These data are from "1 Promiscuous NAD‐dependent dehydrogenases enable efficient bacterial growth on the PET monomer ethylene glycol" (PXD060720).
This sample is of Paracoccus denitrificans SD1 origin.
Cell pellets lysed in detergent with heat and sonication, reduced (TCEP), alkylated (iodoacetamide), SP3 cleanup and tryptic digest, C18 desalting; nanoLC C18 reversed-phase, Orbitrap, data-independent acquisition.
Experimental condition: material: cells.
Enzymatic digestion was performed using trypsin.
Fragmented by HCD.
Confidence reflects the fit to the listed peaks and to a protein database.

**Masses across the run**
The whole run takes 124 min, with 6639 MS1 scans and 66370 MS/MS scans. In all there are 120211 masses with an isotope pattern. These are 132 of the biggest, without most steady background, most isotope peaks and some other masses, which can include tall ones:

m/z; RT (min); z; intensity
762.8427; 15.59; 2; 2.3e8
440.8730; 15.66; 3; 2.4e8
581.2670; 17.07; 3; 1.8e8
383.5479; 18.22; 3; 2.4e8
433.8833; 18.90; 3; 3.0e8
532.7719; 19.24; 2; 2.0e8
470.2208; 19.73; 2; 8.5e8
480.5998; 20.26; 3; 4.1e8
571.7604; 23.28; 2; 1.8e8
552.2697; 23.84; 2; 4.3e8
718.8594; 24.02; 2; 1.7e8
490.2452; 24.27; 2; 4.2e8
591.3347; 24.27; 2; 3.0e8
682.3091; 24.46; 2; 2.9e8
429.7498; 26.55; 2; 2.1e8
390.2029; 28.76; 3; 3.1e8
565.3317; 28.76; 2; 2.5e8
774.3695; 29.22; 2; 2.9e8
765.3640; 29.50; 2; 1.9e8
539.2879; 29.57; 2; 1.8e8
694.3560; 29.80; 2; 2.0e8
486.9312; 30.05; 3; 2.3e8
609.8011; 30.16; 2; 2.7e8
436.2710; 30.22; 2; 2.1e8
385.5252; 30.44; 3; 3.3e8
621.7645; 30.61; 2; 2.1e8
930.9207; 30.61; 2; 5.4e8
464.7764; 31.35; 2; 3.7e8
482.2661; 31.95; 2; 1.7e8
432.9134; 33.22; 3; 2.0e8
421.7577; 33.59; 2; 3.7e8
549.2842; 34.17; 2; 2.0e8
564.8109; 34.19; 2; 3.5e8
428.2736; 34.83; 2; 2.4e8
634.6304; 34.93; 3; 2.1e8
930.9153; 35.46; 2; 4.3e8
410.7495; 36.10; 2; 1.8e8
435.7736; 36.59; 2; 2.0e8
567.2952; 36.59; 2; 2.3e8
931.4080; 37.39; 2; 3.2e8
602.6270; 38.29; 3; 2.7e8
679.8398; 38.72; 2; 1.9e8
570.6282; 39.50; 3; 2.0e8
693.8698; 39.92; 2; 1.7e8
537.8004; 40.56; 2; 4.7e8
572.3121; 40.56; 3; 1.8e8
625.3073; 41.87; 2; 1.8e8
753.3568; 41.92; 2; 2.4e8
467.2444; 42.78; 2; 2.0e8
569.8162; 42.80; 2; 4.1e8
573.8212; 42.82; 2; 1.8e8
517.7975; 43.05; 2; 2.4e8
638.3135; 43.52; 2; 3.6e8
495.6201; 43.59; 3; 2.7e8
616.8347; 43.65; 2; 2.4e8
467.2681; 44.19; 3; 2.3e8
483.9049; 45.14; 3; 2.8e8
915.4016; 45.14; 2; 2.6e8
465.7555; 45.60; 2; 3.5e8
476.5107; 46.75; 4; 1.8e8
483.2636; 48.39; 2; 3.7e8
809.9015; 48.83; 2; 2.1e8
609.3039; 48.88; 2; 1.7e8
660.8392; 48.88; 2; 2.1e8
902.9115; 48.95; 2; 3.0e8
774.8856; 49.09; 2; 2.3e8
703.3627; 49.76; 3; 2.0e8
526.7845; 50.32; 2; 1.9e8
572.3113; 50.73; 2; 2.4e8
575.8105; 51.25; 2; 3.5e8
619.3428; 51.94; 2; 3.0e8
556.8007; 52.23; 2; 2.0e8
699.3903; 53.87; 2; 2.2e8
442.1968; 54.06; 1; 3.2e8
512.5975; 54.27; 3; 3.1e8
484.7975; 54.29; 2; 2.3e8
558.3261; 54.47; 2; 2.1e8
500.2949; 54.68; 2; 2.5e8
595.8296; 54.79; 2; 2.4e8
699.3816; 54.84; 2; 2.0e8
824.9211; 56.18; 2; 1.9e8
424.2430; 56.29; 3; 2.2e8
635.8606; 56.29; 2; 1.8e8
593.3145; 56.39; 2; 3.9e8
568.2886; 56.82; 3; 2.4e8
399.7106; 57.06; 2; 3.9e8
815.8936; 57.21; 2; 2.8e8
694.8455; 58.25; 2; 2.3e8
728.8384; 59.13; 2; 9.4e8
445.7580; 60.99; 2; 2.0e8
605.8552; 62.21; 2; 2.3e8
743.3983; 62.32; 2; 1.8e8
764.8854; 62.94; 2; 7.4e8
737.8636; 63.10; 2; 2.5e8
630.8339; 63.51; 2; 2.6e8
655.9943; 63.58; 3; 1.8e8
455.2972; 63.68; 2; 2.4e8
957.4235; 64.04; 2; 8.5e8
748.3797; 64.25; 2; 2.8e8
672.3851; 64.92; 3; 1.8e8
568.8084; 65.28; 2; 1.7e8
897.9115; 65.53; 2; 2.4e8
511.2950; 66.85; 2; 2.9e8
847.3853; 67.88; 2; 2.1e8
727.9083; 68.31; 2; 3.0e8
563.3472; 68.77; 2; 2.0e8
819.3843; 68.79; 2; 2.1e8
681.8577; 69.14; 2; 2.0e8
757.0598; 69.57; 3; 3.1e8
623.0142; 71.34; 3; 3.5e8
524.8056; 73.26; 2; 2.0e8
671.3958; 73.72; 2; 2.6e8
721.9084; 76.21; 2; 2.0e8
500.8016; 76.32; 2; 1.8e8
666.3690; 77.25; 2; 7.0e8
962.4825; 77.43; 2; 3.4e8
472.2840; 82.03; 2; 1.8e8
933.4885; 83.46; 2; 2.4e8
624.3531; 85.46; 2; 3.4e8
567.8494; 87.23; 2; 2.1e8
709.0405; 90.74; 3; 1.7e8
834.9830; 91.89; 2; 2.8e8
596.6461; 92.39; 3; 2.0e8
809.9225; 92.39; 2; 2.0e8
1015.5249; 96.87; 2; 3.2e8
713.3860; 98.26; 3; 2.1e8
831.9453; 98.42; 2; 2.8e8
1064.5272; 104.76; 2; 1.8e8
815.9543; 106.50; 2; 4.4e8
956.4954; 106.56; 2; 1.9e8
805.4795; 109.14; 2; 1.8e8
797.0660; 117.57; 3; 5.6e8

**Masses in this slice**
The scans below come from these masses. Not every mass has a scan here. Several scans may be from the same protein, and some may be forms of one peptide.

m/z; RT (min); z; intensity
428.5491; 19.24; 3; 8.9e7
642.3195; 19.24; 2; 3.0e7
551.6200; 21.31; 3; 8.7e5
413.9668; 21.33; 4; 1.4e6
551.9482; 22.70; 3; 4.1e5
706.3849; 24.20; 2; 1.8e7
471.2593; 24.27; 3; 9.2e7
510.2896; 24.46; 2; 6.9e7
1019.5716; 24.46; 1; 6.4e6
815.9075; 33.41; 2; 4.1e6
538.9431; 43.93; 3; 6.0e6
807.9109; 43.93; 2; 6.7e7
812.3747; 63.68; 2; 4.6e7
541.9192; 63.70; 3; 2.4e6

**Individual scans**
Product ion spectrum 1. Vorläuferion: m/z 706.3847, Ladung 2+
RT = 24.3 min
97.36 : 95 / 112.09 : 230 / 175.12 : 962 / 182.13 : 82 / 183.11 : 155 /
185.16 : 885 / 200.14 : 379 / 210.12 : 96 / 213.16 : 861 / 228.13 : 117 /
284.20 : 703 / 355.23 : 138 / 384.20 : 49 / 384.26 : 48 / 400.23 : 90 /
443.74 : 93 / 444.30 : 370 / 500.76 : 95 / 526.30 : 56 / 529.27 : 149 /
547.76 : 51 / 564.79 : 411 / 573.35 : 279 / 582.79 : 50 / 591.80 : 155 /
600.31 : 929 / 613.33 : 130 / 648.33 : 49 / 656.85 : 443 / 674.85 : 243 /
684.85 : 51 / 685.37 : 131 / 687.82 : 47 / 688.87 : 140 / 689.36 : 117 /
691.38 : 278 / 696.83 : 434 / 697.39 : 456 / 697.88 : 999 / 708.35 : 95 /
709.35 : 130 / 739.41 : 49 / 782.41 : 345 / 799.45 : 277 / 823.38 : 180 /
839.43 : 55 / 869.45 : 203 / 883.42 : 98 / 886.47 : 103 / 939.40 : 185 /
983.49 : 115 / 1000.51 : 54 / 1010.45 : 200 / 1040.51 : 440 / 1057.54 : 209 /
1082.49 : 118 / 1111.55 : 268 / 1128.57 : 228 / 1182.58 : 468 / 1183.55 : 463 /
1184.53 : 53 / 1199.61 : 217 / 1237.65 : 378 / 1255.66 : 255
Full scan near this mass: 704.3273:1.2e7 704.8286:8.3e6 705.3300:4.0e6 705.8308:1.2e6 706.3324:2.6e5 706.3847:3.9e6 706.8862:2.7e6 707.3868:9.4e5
Peptide: VLAAGNSPEELRR
Probability: 99%
Runners-up: nothing close
From: Polysaccharide export protein (Pden_1559, A1B2B5)
Fragment assignments:
y1 +R: 175.12
y3 +LR: 444.30
y4 +E: 573.35
y6 +PE: 799.45
y6 2+: 400.23
y7 +S: 886.47
y7 2+: 443.74
y8 +N: 1000.51
y8 2+: 500.76
y9 +G: 1057.54
y9 2+: 529.27
y10 +A: 1128.57
y10 2+: 564.79
y11 +A: 1199.61
y11 2+: 600.31
y12 2+ +L: 656.85
b2 +VL: 213.16
b3 +A: 284.20
b4 +A: 355.23
b6 +GN: 526.30
b7 +S: 613.33
b9 +PE: 839.43
b12 +ELR: 1237.65
y5-NH3: 685.37
y6-NH3: 782.41
y7-NH3: 869.45
y8-NH3: 983.49
y9-NH3: 1040.51
y10-NH3: 1111.55
y11-NH3: 1182.58
y11-NH3 2+: 591.80
y12-NH3 2+: 648.33
a2: 185.16
parent-H2O 2+: 697.39
parent-NH3 2+: 697.88
imm R-NH3: 112.09

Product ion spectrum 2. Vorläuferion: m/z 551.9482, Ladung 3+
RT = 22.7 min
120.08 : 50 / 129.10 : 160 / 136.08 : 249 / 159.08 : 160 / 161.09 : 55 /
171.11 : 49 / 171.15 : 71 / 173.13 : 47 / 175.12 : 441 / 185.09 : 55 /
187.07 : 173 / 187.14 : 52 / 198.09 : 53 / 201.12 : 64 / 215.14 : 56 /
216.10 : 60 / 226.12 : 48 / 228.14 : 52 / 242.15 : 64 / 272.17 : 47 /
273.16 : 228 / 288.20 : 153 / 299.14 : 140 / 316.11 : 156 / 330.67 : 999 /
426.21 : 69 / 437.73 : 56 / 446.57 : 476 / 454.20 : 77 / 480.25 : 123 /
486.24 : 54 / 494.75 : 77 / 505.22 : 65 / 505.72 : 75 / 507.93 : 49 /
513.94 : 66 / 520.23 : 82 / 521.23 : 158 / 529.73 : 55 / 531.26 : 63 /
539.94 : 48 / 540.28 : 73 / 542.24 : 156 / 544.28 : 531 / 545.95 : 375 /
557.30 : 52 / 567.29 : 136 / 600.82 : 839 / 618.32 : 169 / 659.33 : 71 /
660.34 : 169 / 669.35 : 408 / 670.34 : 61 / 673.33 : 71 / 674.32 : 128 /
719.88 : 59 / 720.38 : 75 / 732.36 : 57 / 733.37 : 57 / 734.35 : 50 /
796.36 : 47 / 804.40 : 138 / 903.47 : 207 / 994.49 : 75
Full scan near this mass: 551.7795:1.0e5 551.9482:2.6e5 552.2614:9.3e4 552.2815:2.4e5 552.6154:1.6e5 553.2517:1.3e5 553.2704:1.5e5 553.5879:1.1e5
Peptide: GGTTHIVNVDDRVN(deam)R
Probability: 98%
Runners-up: nothing close
From: Polysaccharide export protein (Pden_1559, A1B2B5)
Fragment assignments:
y1 +R: 175.12
y4 2+ +RVN(deam): 273.16
y5 +D: 660.34
y5 2+: 330.67
y7 2+ +VD: 437.73
y8 2+ +N: 494.75
y9 2+ +V: 544.28
y10 2+ +I: 600.82
y11 2+ +H: 669.35
y12 2+ +T: 719.88
y12 3+: 480.25
b3 +GGT: 216.10
b5 +TH: 454.20
b6 +I: 567.29
b10: 994.49
y8-NH3 2+: 486.24
b3-H2O: 198.09
b4-H2O: 299.14
a5: 426.21
parent-H2O 3+: 545.95
internal-GT: 159.08
y12 2+ M+1: 720.38

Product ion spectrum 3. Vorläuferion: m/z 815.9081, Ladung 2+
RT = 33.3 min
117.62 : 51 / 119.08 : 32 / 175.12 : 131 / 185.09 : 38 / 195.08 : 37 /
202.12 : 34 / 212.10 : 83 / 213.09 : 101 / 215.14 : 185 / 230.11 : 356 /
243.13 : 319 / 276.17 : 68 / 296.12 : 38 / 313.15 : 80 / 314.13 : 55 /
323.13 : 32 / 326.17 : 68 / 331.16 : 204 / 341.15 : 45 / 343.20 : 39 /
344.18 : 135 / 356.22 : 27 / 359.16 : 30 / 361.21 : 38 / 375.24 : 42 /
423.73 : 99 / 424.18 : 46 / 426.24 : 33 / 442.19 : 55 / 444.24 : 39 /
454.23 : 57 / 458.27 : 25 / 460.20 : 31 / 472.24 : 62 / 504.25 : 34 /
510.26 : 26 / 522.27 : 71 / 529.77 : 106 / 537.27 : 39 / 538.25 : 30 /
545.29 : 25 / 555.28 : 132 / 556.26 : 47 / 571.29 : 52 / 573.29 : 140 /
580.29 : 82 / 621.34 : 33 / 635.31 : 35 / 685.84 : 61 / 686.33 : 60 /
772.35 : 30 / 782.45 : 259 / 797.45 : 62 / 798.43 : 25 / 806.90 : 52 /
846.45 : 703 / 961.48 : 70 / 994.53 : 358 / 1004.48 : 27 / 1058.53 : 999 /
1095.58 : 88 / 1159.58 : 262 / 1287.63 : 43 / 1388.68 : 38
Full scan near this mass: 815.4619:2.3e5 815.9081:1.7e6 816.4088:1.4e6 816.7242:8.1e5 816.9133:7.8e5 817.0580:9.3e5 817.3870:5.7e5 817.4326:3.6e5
Peptide: LETQTPDPQVM(ox)VTR
Probability: 99%
Runners-up: nothing close
From: Polysaccharide export protein (Pden_1559, A1B2B5)
Fragment assignments:
y1 +R: 175.12
y2 +T: 276.17
y3 +V: 375.24
y4 +M(ox): 522.27
y5 +V: 621.34
y7 +PQ: 846.45
y7 2+: 423.73
y8 +D: 961.48
y9 +P: 1058.53
y9 2+: 529.77
y10 +T: 1159.58
y10 2+: 580.29
y11 +Q: 1287.63
y12 +T: 1388.68
b2 +LE: 243.13
b3 +T: 344.18
b4 +Q: 472.24
b5 +T: 573.29
y4-CH4SO: 458.27
y7-CH4SO: 782.45
y9-CH4SO: 994.53
y10-CH4SO: 1095.58
y10-H2O 2+: 571.29
y11-H2O 2+: 635.31
y12-H2O 2+: 685.84
y12-NH3 2+: 686.33
b3-H2O: 326.17
b4-H2O: 454.23
b5-H2O: 555.28
b5-NH3: 556.26
a2: 215.14
a4: 444.24
a5: 545.29
parent-H2O 2+: 806.90
internal-PD-CO: 185.09
internal-TQ-CO: 202.12
internal-TQ-H2O: 212.10
internal-PD: 213.09
internal-TQ: 230.11
internal-TPD-H2O: 296.12
internal-TQT-H2O: 313.15
internal-TPD: 314.13
internal-TQT: 331.16
internal-DPQ: 341.15
internal-ETQ: 359.16
internal-QTPD: 442.19
internal-ETQT: 460.20
internal-PDPQV: 537.27

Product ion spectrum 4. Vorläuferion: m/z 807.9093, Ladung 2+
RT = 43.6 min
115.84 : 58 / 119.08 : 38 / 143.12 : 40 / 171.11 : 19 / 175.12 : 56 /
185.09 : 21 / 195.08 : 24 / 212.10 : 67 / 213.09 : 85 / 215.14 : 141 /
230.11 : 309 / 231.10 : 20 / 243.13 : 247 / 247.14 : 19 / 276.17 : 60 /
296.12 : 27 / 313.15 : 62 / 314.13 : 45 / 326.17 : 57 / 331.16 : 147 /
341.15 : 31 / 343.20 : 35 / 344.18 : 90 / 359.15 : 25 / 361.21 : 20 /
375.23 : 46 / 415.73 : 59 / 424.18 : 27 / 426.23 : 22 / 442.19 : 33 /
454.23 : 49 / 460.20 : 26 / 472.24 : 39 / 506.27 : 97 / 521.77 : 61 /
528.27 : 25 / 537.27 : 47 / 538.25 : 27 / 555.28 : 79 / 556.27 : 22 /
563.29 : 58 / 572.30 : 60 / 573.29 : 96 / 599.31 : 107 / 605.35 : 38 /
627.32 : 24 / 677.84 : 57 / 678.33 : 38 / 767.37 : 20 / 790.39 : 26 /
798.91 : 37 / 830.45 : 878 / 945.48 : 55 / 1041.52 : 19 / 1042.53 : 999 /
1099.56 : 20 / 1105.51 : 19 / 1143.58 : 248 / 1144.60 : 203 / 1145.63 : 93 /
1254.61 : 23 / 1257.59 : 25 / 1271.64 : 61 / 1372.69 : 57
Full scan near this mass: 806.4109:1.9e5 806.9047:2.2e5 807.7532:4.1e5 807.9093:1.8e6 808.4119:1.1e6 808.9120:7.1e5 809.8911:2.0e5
Compared with scan 3, this peptide measures about 16.00 Da lighter. The peaks in common include that scan's b2, b3, b4, b5, y1, y2 and y3. Moved by the same mass, divided by the ion's charge: scan 3's y4 to 506.27, y5 to 605.35, y7 to 830.45, y7 2+ to 415.73, y8 to 945.48.
Peptide: LETQTPDPQVMVTR
Probability: 99%
Runners-up: nothing close
From: Polysaccharide export protein (Pden_1559, A1B2B5)
Fragment assignments:
y1 +R: 175.12
y2 +T: 276.17
y3 +V: 375.23
y4 +M: 506.27
y5 +V: 605.35
y7 +PQ: 830.45
y7 2+: 415.73
y8 +D: 945.48
y9 +P: 1042.53
y9 2+: 521.77
y10 +T: 1143.58
y10 2+: 572.30
y11 +Q: 1271.64
y12 +T: 1372.69
b2 +LE: 243.13
b3 +T: 344.18
b4 +Q: 472.24
b5 +T: 573.29
y10-H2O 2+: 563.29
y11-NH3: 1254.61
y11-H2O 2+: 627.32
y12-H2O 2+: 677.84
y12-NH3 2+: 678.33
b3-H2O: 326.17
b4-H2O: 454.23
b5-H2O: 555.28
a2: 215.14
parent-H2O 2+: 798.91
internal-PD-CO: 185.09
internal-TQ-H2O: 212.10
internal-PD: 213.09
internal-TQ: 230.11
internal-ET: 231.10
internal-TPD-H2O: 296.12
internal-TQT-H2O: 313.15
internal-TPD: 314.13
internal-TQT: 331.16
internal-DPQ: 341.15
internal-ETQ: 359.15
internal-QTPD: 442.19
internal-ETQT: 460.20
internal-PDPQV: 537.27

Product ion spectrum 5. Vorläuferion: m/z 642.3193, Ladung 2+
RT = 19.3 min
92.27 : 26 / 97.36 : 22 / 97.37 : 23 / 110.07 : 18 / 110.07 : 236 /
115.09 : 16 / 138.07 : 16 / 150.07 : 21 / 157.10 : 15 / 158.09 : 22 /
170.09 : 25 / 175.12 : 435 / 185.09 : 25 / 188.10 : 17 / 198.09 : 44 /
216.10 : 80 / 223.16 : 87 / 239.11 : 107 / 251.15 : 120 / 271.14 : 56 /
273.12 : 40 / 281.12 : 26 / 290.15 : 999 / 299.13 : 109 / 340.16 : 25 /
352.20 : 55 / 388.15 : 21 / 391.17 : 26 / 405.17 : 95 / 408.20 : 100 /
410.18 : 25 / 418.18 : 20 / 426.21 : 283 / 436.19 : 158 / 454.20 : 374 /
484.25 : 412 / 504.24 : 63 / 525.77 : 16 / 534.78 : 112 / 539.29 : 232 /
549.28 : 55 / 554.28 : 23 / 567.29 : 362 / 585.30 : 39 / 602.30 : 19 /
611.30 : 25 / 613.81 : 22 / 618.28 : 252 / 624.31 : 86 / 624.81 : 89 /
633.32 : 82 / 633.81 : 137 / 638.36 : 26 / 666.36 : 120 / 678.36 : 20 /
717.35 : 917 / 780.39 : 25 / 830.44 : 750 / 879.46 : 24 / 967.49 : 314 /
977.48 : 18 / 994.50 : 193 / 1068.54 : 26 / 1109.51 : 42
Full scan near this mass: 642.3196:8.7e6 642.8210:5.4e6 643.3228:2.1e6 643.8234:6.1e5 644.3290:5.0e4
Against scan 2, the neutral mass is about 370.20 Da lighter. Shared peaks include that scan's b3, b5, b6, b10 and y1. Shifted by that mass, divided by the ion's charge: that scan's y5 to 290.15 (y2 here), y11 2+ to 484.25 (y8 2+ here), y12 2+ to 534.78 (y9 2+ here).
Peptide: GGTTHIVNVDDR
Probability: 99%
Runners-up: nothing close
From: Polysaccharide export protein (Pden_1559, A1B2B5)
Fragment assignments:
y1 +R: 175.12
y2 +D: 290.15
y3 +D: 405.17
y4 +V: 504.24
y5 +N: 618.28
y6 +V: 717.35
y7 +I: 830.44
y8 +H: 967.49
y8 2+: 484.25
y9 +T: 1068.54
y9 2+: 534.78
y10 2+ +T: 585.30
y11 2+ +G: 613.81
b3 +GGT: 216.10
b5 +TH: 454.20
b6 +I: 567.29
b7 +V: 666.36
b8 +N: 780.39
b9 +V: 879.46
b10 +D: 994.50
b11 +D: 1109.51
y1-NH3: 158.09
y2-NH3: 273.12
y3-NH3: 388.15
y9-H2O 2+: 525.77
b3-H2O: 198.09
b4-H2O: 299.13
b5-H2O: 436.19
b6-H2O: 549.28
b10-NH3: 977.48
a3: 188.10
a5: 426.21
a6: 539.29
a7: 638.36
parent-H2O 2+: 633.32
parent-NH3 2+: 633.81
internal-HI-CO: 223.16
internal-TH: 239.11
internal-HI: 251.15
internal-TTH: 340.16
internal-THI: 352.20
imm H: 110.07

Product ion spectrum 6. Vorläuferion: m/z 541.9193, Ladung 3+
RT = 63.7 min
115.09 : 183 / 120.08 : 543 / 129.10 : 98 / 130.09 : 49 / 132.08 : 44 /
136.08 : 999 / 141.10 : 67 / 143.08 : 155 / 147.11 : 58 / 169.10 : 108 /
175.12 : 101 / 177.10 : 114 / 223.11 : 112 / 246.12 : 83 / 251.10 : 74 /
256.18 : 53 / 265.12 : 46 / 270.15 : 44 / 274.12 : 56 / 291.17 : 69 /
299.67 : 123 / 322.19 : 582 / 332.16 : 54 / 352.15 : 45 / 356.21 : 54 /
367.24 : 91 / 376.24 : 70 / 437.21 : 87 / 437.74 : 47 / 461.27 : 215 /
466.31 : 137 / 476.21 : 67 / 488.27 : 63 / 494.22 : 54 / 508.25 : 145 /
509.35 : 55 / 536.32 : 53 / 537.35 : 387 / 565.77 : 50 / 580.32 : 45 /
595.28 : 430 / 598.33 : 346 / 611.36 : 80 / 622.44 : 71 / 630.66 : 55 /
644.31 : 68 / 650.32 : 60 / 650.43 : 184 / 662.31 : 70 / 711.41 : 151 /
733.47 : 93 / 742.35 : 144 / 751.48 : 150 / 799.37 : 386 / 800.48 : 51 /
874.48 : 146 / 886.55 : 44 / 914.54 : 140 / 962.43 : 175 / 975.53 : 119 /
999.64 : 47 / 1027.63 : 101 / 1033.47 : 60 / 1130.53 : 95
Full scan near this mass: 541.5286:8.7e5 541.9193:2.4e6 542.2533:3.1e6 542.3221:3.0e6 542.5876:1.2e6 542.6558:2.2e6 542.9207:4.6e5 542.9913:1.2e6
Peptide: AASYTPAYGFSADFR
Probability: 99%
Runners-up: nothing close
From: Polysaccharide export protein (Pden_1559, A1B2B5)
Fragment assignments:
y1 +R: 175.12
y2 +F: 322.19
y3 +D: 437.21
y4 +A: 508.25
y5 +S: 595.28
y6 +F: 742.35
y7 +G: 799.37
y8 +Y: 962.43
y9 +A: 1033.47
y10 +P: 1130.53
y10 2+: 565.77
b2 +AA: 143.08
b5 +SYT: 494.22
b7 +PA: 662.31
b5-H2O: 476.21
b7-H2O: 644.31
a2: 115.09
internal-PA-CO: 141.10
internal-PA: 169.10
internal-SY-CO: 223.11
internal-SY: 251.10
internal-YT: 265.12
internal-TPA: 270.15
internal-PAY: 332.16
internal-SYT: 352.15
imm F: 120.08
imm Y: 136.08
Apparently also in the isolation window: RVPIALTYIHGIGSK, 3+, precursor 542.32. Ions: y1 147.11, b2 256.18, y3 291.17, y5 461.27, b4 466.31, b5 537.35, y6 598.33, b6 650.43, y7 711.41, b7 751.48, y8 874.48, b8 914.54, y9 975.53, b9 1027.63

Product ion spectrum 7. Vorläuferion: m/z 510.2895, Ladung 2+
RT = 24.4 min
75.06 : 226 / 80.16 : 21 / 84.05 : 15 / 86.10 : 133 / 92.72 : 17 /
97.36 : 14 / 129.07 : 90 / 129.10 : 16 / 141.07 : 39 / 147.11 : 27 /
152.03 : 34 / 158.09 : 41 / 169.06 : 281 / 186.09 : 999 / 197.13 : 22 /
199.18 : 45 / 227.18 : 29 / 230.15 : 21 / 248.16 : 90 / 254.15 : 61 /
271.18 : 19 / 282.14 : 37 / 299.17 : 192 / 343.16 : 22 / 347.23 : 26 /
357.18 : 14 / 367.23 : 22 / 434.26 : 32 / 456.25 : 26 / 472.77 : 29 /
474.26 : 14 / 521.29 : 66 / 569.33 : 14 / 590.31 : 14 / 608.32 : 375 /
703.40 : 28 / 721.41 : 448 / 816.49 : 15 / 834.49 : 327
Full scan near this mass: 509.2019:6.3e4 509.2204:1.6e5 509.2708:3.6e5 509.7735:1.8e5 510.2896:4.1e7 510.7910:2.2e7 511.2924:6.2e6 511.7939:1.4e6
Peptide: GQILSSSVTK
Probability: 99%
Runners-up: nothing close
From: Polysaccharide export protein (Pden_1559, A1B2B5)
Fragment assignments:
y1 +K: 147.11
y2 +T: 248.16
y3 +V: 347.23
y4 +S: 434.26
y5 +S: 521.29
y6 +S: 608.32
y7 +L: 721.41
y8 +I: 834.49
b2 +GQ: 186.09
b3 +I: 299.17
y1-H2O: 129.10
y2-H2O: 230.15
y6-H2O: 590.31
y7-H2O: 703.40
y8-H2O: 816.49
y9-H2O 2+: 472.77
b2-NH3: 169.06
b3-NH3: 282.14
a2: 158.09
a3: 271.18
internal-IL-CO: 199.18
internal-IL: 227.18
imm Q-NH3: 84.05
imm L/I: 86.10

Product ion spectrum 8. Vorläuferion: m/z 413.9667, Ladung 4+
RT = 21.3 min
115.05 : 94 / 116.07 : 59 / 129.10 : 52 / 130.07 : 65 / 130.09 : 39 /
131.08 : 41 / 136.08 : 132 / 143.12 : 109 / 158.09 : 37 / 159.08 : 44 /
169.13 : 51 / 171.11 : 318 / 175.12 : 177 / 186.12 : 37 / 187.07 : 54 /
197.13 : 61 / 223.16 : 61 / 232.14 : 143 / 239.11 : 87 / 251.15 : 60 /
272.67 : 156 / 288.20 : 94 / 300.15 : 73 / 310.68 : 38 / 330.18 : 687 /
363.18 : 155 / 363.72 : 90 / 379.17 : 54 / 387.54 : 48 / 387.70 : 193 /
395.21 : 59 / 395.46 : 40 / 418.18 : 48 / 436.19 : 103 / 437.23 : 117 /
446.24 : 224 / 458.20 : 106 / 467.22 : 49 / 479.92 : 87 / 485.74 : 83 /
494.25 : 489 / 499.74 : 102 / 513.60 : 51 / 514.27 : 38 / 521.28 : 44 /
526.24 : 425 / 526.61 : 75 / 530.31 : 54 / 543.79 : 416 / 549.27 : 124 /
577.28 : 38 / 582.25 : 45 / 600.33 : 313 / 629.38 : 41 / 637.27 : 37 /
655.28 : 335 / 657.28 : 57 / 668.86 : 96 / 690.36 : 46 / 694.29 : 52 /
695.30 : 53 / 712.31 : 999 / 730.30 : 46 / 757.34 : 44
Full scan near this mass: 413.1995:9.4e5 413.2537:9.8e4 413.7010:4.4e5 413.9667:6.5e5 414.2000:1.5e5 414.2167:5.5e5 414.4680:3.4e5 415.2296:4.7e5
Relative to scan 2, this peptide measures about 0.99 Da lighter. The peaks in common include scan 2's y1. Shifted by that mass, divided by the ion's charge: that scan's y4 2+ to 272.67, y5 2+ to 330.18, y7 2+ to 437.23, y8 2+ to 494.25, y9 2+ to 543.79.
Peptide: GGTTHIVNVDDRVNR
Probability: 99%
Runners-up: nothing close
From: Polysaccharide export protein (Pden_1559, A1B2B5)
Fragment assignments:
y1 +R: 175.12
y4 2+ +RVN: 272.67
y5 2+ +D: 330.18
y6 2+ +D: 387.70
y7 2+ +V: 437.23
y8 2+ +N: 494.25
y9 2+ +V: 543.79
y10 2+ +I: 600.33
y11 2+ +H: 668.86
y11 3+: 446.24
y12 3+ +T: 479.92
y13 3+ +T: 513.60
b2 +GG: 115.05
y1-NH3: 158.09
y8-NH3 2+: 485.74
b5-H2O: 436.19
b6-H2O: 549.27
internal-GT-CO: 131.08
internal-GT: 159.08
internal-HI-CO: 223.16
internal-TH: 239.11
internal-HI: 251.15

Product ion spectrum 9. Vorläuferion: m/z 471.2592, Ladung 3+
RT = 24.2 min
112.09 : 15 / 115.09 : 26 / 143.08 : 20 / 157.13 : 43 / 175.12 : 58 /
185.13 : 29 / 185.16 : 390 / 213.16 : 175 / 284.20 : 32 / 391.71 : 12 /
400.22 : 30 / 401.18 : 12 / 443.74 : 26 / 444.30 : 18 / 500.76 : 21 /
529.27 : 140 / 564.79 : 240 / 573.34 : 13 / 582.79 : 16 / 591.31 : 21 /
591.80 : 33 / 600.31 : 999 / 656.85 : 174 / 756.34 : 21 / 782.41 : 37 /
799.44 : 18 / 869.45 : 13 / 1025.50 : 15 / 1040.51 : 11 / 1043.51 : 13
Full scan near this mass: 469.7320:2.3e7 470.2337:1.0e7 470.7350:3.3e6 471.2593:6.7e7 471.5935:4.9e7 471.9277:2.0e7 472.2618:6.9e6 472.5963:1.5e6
The same neutral mass as scan 1, at another charge and at about the same time. Shared peaks include scan 1's y6, y6 2+, y7 2+, y8 2+, y9 2+, y10 2+, y11 2+ and y12 2+.
Peptide: VLAAGNSPEELRR
Probability: 99%
Runners-up: nothing close
From: Polysaccharide export protein (Pden_1559, A1B2B5)
Fragment assignments:
y1 +R: 175.12
y3 +LR: 444.30
y4 +E: 573.34
y6 +PE: 799.44
y6 2+: 400.22
y7 2+ +S: 443.74
y8 2+ +N: 500.76
y9 2+ +G: 529.27
y10 2+ +A: 564.79
y11 2+ +A: 600.31
y12 2+ +L: 656.85
b2 +VL: 213.16
b3 +A: 284.20
y6-NH3: 782.41
y6-NH3 2+: 391.71
y7-NH3: 869.45
y9-NH3: 1040.51
y11-H2O 2+: 591.31
y11-NH3 2+: 591.80
a2: 185.16
internal-AA-CO: 115.09
internal-AA: 143.08
internal-LA-CO: 157.13
internal-LA: 185.13
imm R-NH3: 112.09

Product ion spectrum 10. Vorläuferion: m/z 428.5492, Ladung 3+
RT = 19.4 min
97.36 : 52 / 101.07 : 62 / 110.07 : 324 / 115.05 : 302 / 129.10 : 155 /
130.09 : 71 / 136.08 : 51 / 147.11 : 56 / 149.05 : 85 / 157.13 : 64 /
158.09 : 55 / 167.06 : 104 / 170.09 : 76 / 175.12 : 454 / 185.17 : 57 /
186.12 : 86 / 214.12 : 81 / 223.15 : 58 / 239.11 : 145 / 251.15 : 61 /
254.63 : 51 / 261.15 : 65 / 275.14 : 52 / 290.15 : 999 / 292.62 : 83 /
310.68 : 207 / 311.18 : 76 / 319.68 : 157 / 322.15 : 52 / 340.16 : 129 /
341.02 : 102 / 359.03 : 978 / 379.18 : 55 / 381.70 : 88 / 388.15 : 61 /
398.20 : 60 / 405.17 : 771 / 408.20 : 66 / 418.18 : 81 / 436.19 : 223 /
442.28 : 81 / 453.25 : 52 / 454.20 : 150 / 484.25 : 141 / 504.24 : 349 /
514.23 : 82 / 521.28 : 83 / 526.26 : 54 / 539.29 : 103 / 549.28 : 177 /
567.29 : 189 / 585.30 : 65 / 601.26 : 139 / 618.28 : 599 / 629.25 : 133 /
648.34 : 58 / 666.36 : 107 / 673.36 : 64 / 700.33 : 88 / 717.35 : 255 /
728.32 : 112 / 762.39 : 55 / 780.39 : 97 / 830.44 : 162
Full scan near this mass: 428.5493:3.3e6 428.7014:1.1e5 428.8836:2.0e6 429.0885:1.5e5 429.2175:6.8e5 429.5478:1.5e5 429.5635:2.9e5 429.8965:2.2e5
Same neutral mass as scan 5, at another charge and at about the same time. Recurring here: scan 5's y2, y3, y4, y5, y6, y7, y8 2+ and y10 2+.
Peptide: GGTTHIVNVDDR
Probability: 99%
Runners-up: nothing close
From: Polysaccharide export protein (Pden_1559, A1B2B5)
Fragment assignments:
y1 +R: 175.12
y2 +D: 290.15
y3 +D: 405.17
y4 +V: 504.24
y5 +N: 618.28
y6 +V: 717.35
y7 +I: 830.44
y8 2+ +H: 484.25
y10 2+ +TT: 585.30
b2 +GG: 115.05
b5 +TTH: 454.20
b6 +I: 567.29
b7 +V: 666.36
b8 +N: 780.39
y1-NH3: 158.09
y3-NH3: 388.15
y5-NH3: 601.26
y6-NH3: 700.33
y9-NH3 2+: 526.26
b5-H2O: 436.19
b6-H2O: 549.28
b6-H2O 2+: 275.14
b7-H2O: 648.34
b8-H2O: 762.39
b8-H2O 2+: 381.70
a6: 539.29
internal-VN-CO: 186.12
internal-VN: 214.12
internal-HI-CO: 223.15
internal-TH: 239.11
internal-HI: 251.15
internal-TTH-H2O: 322.15
internal-TTH: 340.16
internal-TTHI: 453.25
imm H: 110.07

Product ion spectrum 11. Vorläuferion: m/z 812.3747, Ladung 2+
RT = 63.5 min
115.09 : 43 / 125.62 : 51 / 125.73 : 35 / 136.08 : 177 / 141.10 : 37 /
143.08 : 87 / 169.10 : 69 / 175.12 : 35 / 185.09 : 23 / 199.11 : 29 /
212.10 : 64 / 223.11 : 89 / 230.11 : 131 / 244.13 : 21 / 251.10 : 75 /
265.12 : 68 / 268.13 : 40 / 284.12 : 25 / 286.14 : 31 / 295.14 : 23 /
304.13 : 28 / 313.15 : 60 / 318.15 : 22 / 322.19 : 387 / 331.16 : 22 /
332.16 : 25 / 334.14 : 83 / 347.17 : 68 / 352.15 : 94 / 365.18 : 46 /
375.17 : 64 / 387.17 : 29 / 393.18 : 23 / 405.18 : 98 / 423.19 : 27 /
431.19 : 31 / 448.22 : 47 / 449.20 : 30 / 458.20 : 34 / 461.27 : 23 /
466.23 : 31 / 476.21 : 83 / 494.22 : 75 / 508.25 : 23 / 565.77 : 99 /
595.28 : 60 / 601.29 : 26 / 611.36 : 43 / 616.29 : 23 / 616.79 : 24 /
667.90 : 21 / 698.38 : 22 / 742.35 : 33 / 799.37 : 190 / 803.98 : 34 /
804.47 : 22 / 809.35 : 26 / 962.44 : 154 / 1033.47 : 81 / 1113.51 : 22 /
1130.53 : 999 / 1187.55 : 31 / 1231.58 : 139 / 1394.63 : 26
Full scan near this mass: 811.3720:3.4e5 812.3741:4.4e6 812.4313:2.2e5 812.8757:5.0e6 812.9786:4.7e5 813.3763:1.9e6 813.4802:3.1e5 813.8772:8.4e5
Same neutral mass as scan 6, in a different charge state and at about the same time. The peaks in common include that scan's y4, y5, y6, y7, y8, y9, y10 and y10 2+.
Peptide: AASYTPAYGFSADFR
Probability: 99%
Runners-up: nothing close
From: Polysaccharide export protein (Pden_1559, A1B2B5)
Fragment assignments:
y1 +R: 175.12
y2 +F: 322.19
y4 +AD: 508.25
y5 +S: 595.28
y6 +F: 742.35
y7 +G: 799.37
y8 +Y: 962.44
y9 +A: 1033.47
y10 +P: 1130.53
y10 2+: 565.77
y11 +T: 1231.58
y11 2+: 616.29
y12 +Y: 1394.63
b2 +AA: 143.08
b3 +S: 230.11
b4 +Y: 393.18
b5 +T: 494.22
b3-H2O: 212.10
b4-H2O: 375.17
b5-H2O: 476.21
a2: 115.09
a4: 365.18
a5: 466.23
internal-PA-CO: 141.10
internal-PA: 169.10
internal-TP: 199.11
internal-SY-CO: 223.11
internal-SY: 251.10
internal-YT: 265.12
internal-PAY: 332.16
internal-ADF: 334.14
internal-SYT: 352.15
internal-ASYT: 423.19
internal-SYTP: 449.20
imm Y: 136.08
y11 2+ M+1: 616.79

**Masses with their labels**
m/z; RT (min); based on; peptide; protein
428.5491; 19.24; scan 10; GGTTHIVNVDDR; Polysaccharide export protein (A1B2B5)
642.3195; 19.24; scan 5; GGTTHIVNVDDR; Polysaccharide export protein (A1B2B5)
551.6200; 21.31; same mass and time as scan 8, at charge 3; GGTTHIVNVDDRVNR; Polysaccharide export protein (A1B2B5)
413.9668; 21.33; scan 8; GGTTHIVNVDDRVNR; Polysaccharide export protein (A1B2B5)
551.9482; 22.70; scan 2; GGTTHIVNVDDRVN(deam)R; Polysaccharide export protein (A1B2B5)
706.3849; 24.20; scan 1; VLAAGNSPEELRR; Polysaccharide export protein (A1B2B5)
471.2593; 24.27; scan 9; VLAAGNSPEELRR; Polysaccharide export protein (A1B2B5)
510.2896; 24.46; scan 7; GQILSSSVTK; Polysaccharide export protein (A1B2B5)
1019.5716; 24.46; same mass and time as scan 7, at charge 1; GQILSSSVTK; Polysaccharide export protein (A1B2B5)
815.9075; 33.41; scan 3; LETQTPDPQVM(ox)VTR; Polysaccharide export protein (A1B2B5)
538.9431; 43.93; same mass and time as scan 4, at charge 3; LETQTPDPQVMVTR; Polysaccharide export protein (A1B2B5)
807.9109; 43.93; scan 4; LETQTPDPQVMVTR; Polysaccharide export protein (A1B2B5)
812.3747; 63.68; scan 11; AASYTPAYGFSADFR; Polysaccharide export protein (A1B2B5)
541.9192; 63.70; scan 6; AASYTPAYGFSADFR; Polysaccharide export protein (A1B2B5)

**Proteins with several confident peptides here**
- Scans 1, 2, 3, 4, 5, 6, 7, 8, 9, 10 and 11: 6 peptides of Polysaccharide export protein (Pden_1559, A1B2B5). These scans cover residues 50-89, 147-159 and 165-178 of its 392 residues.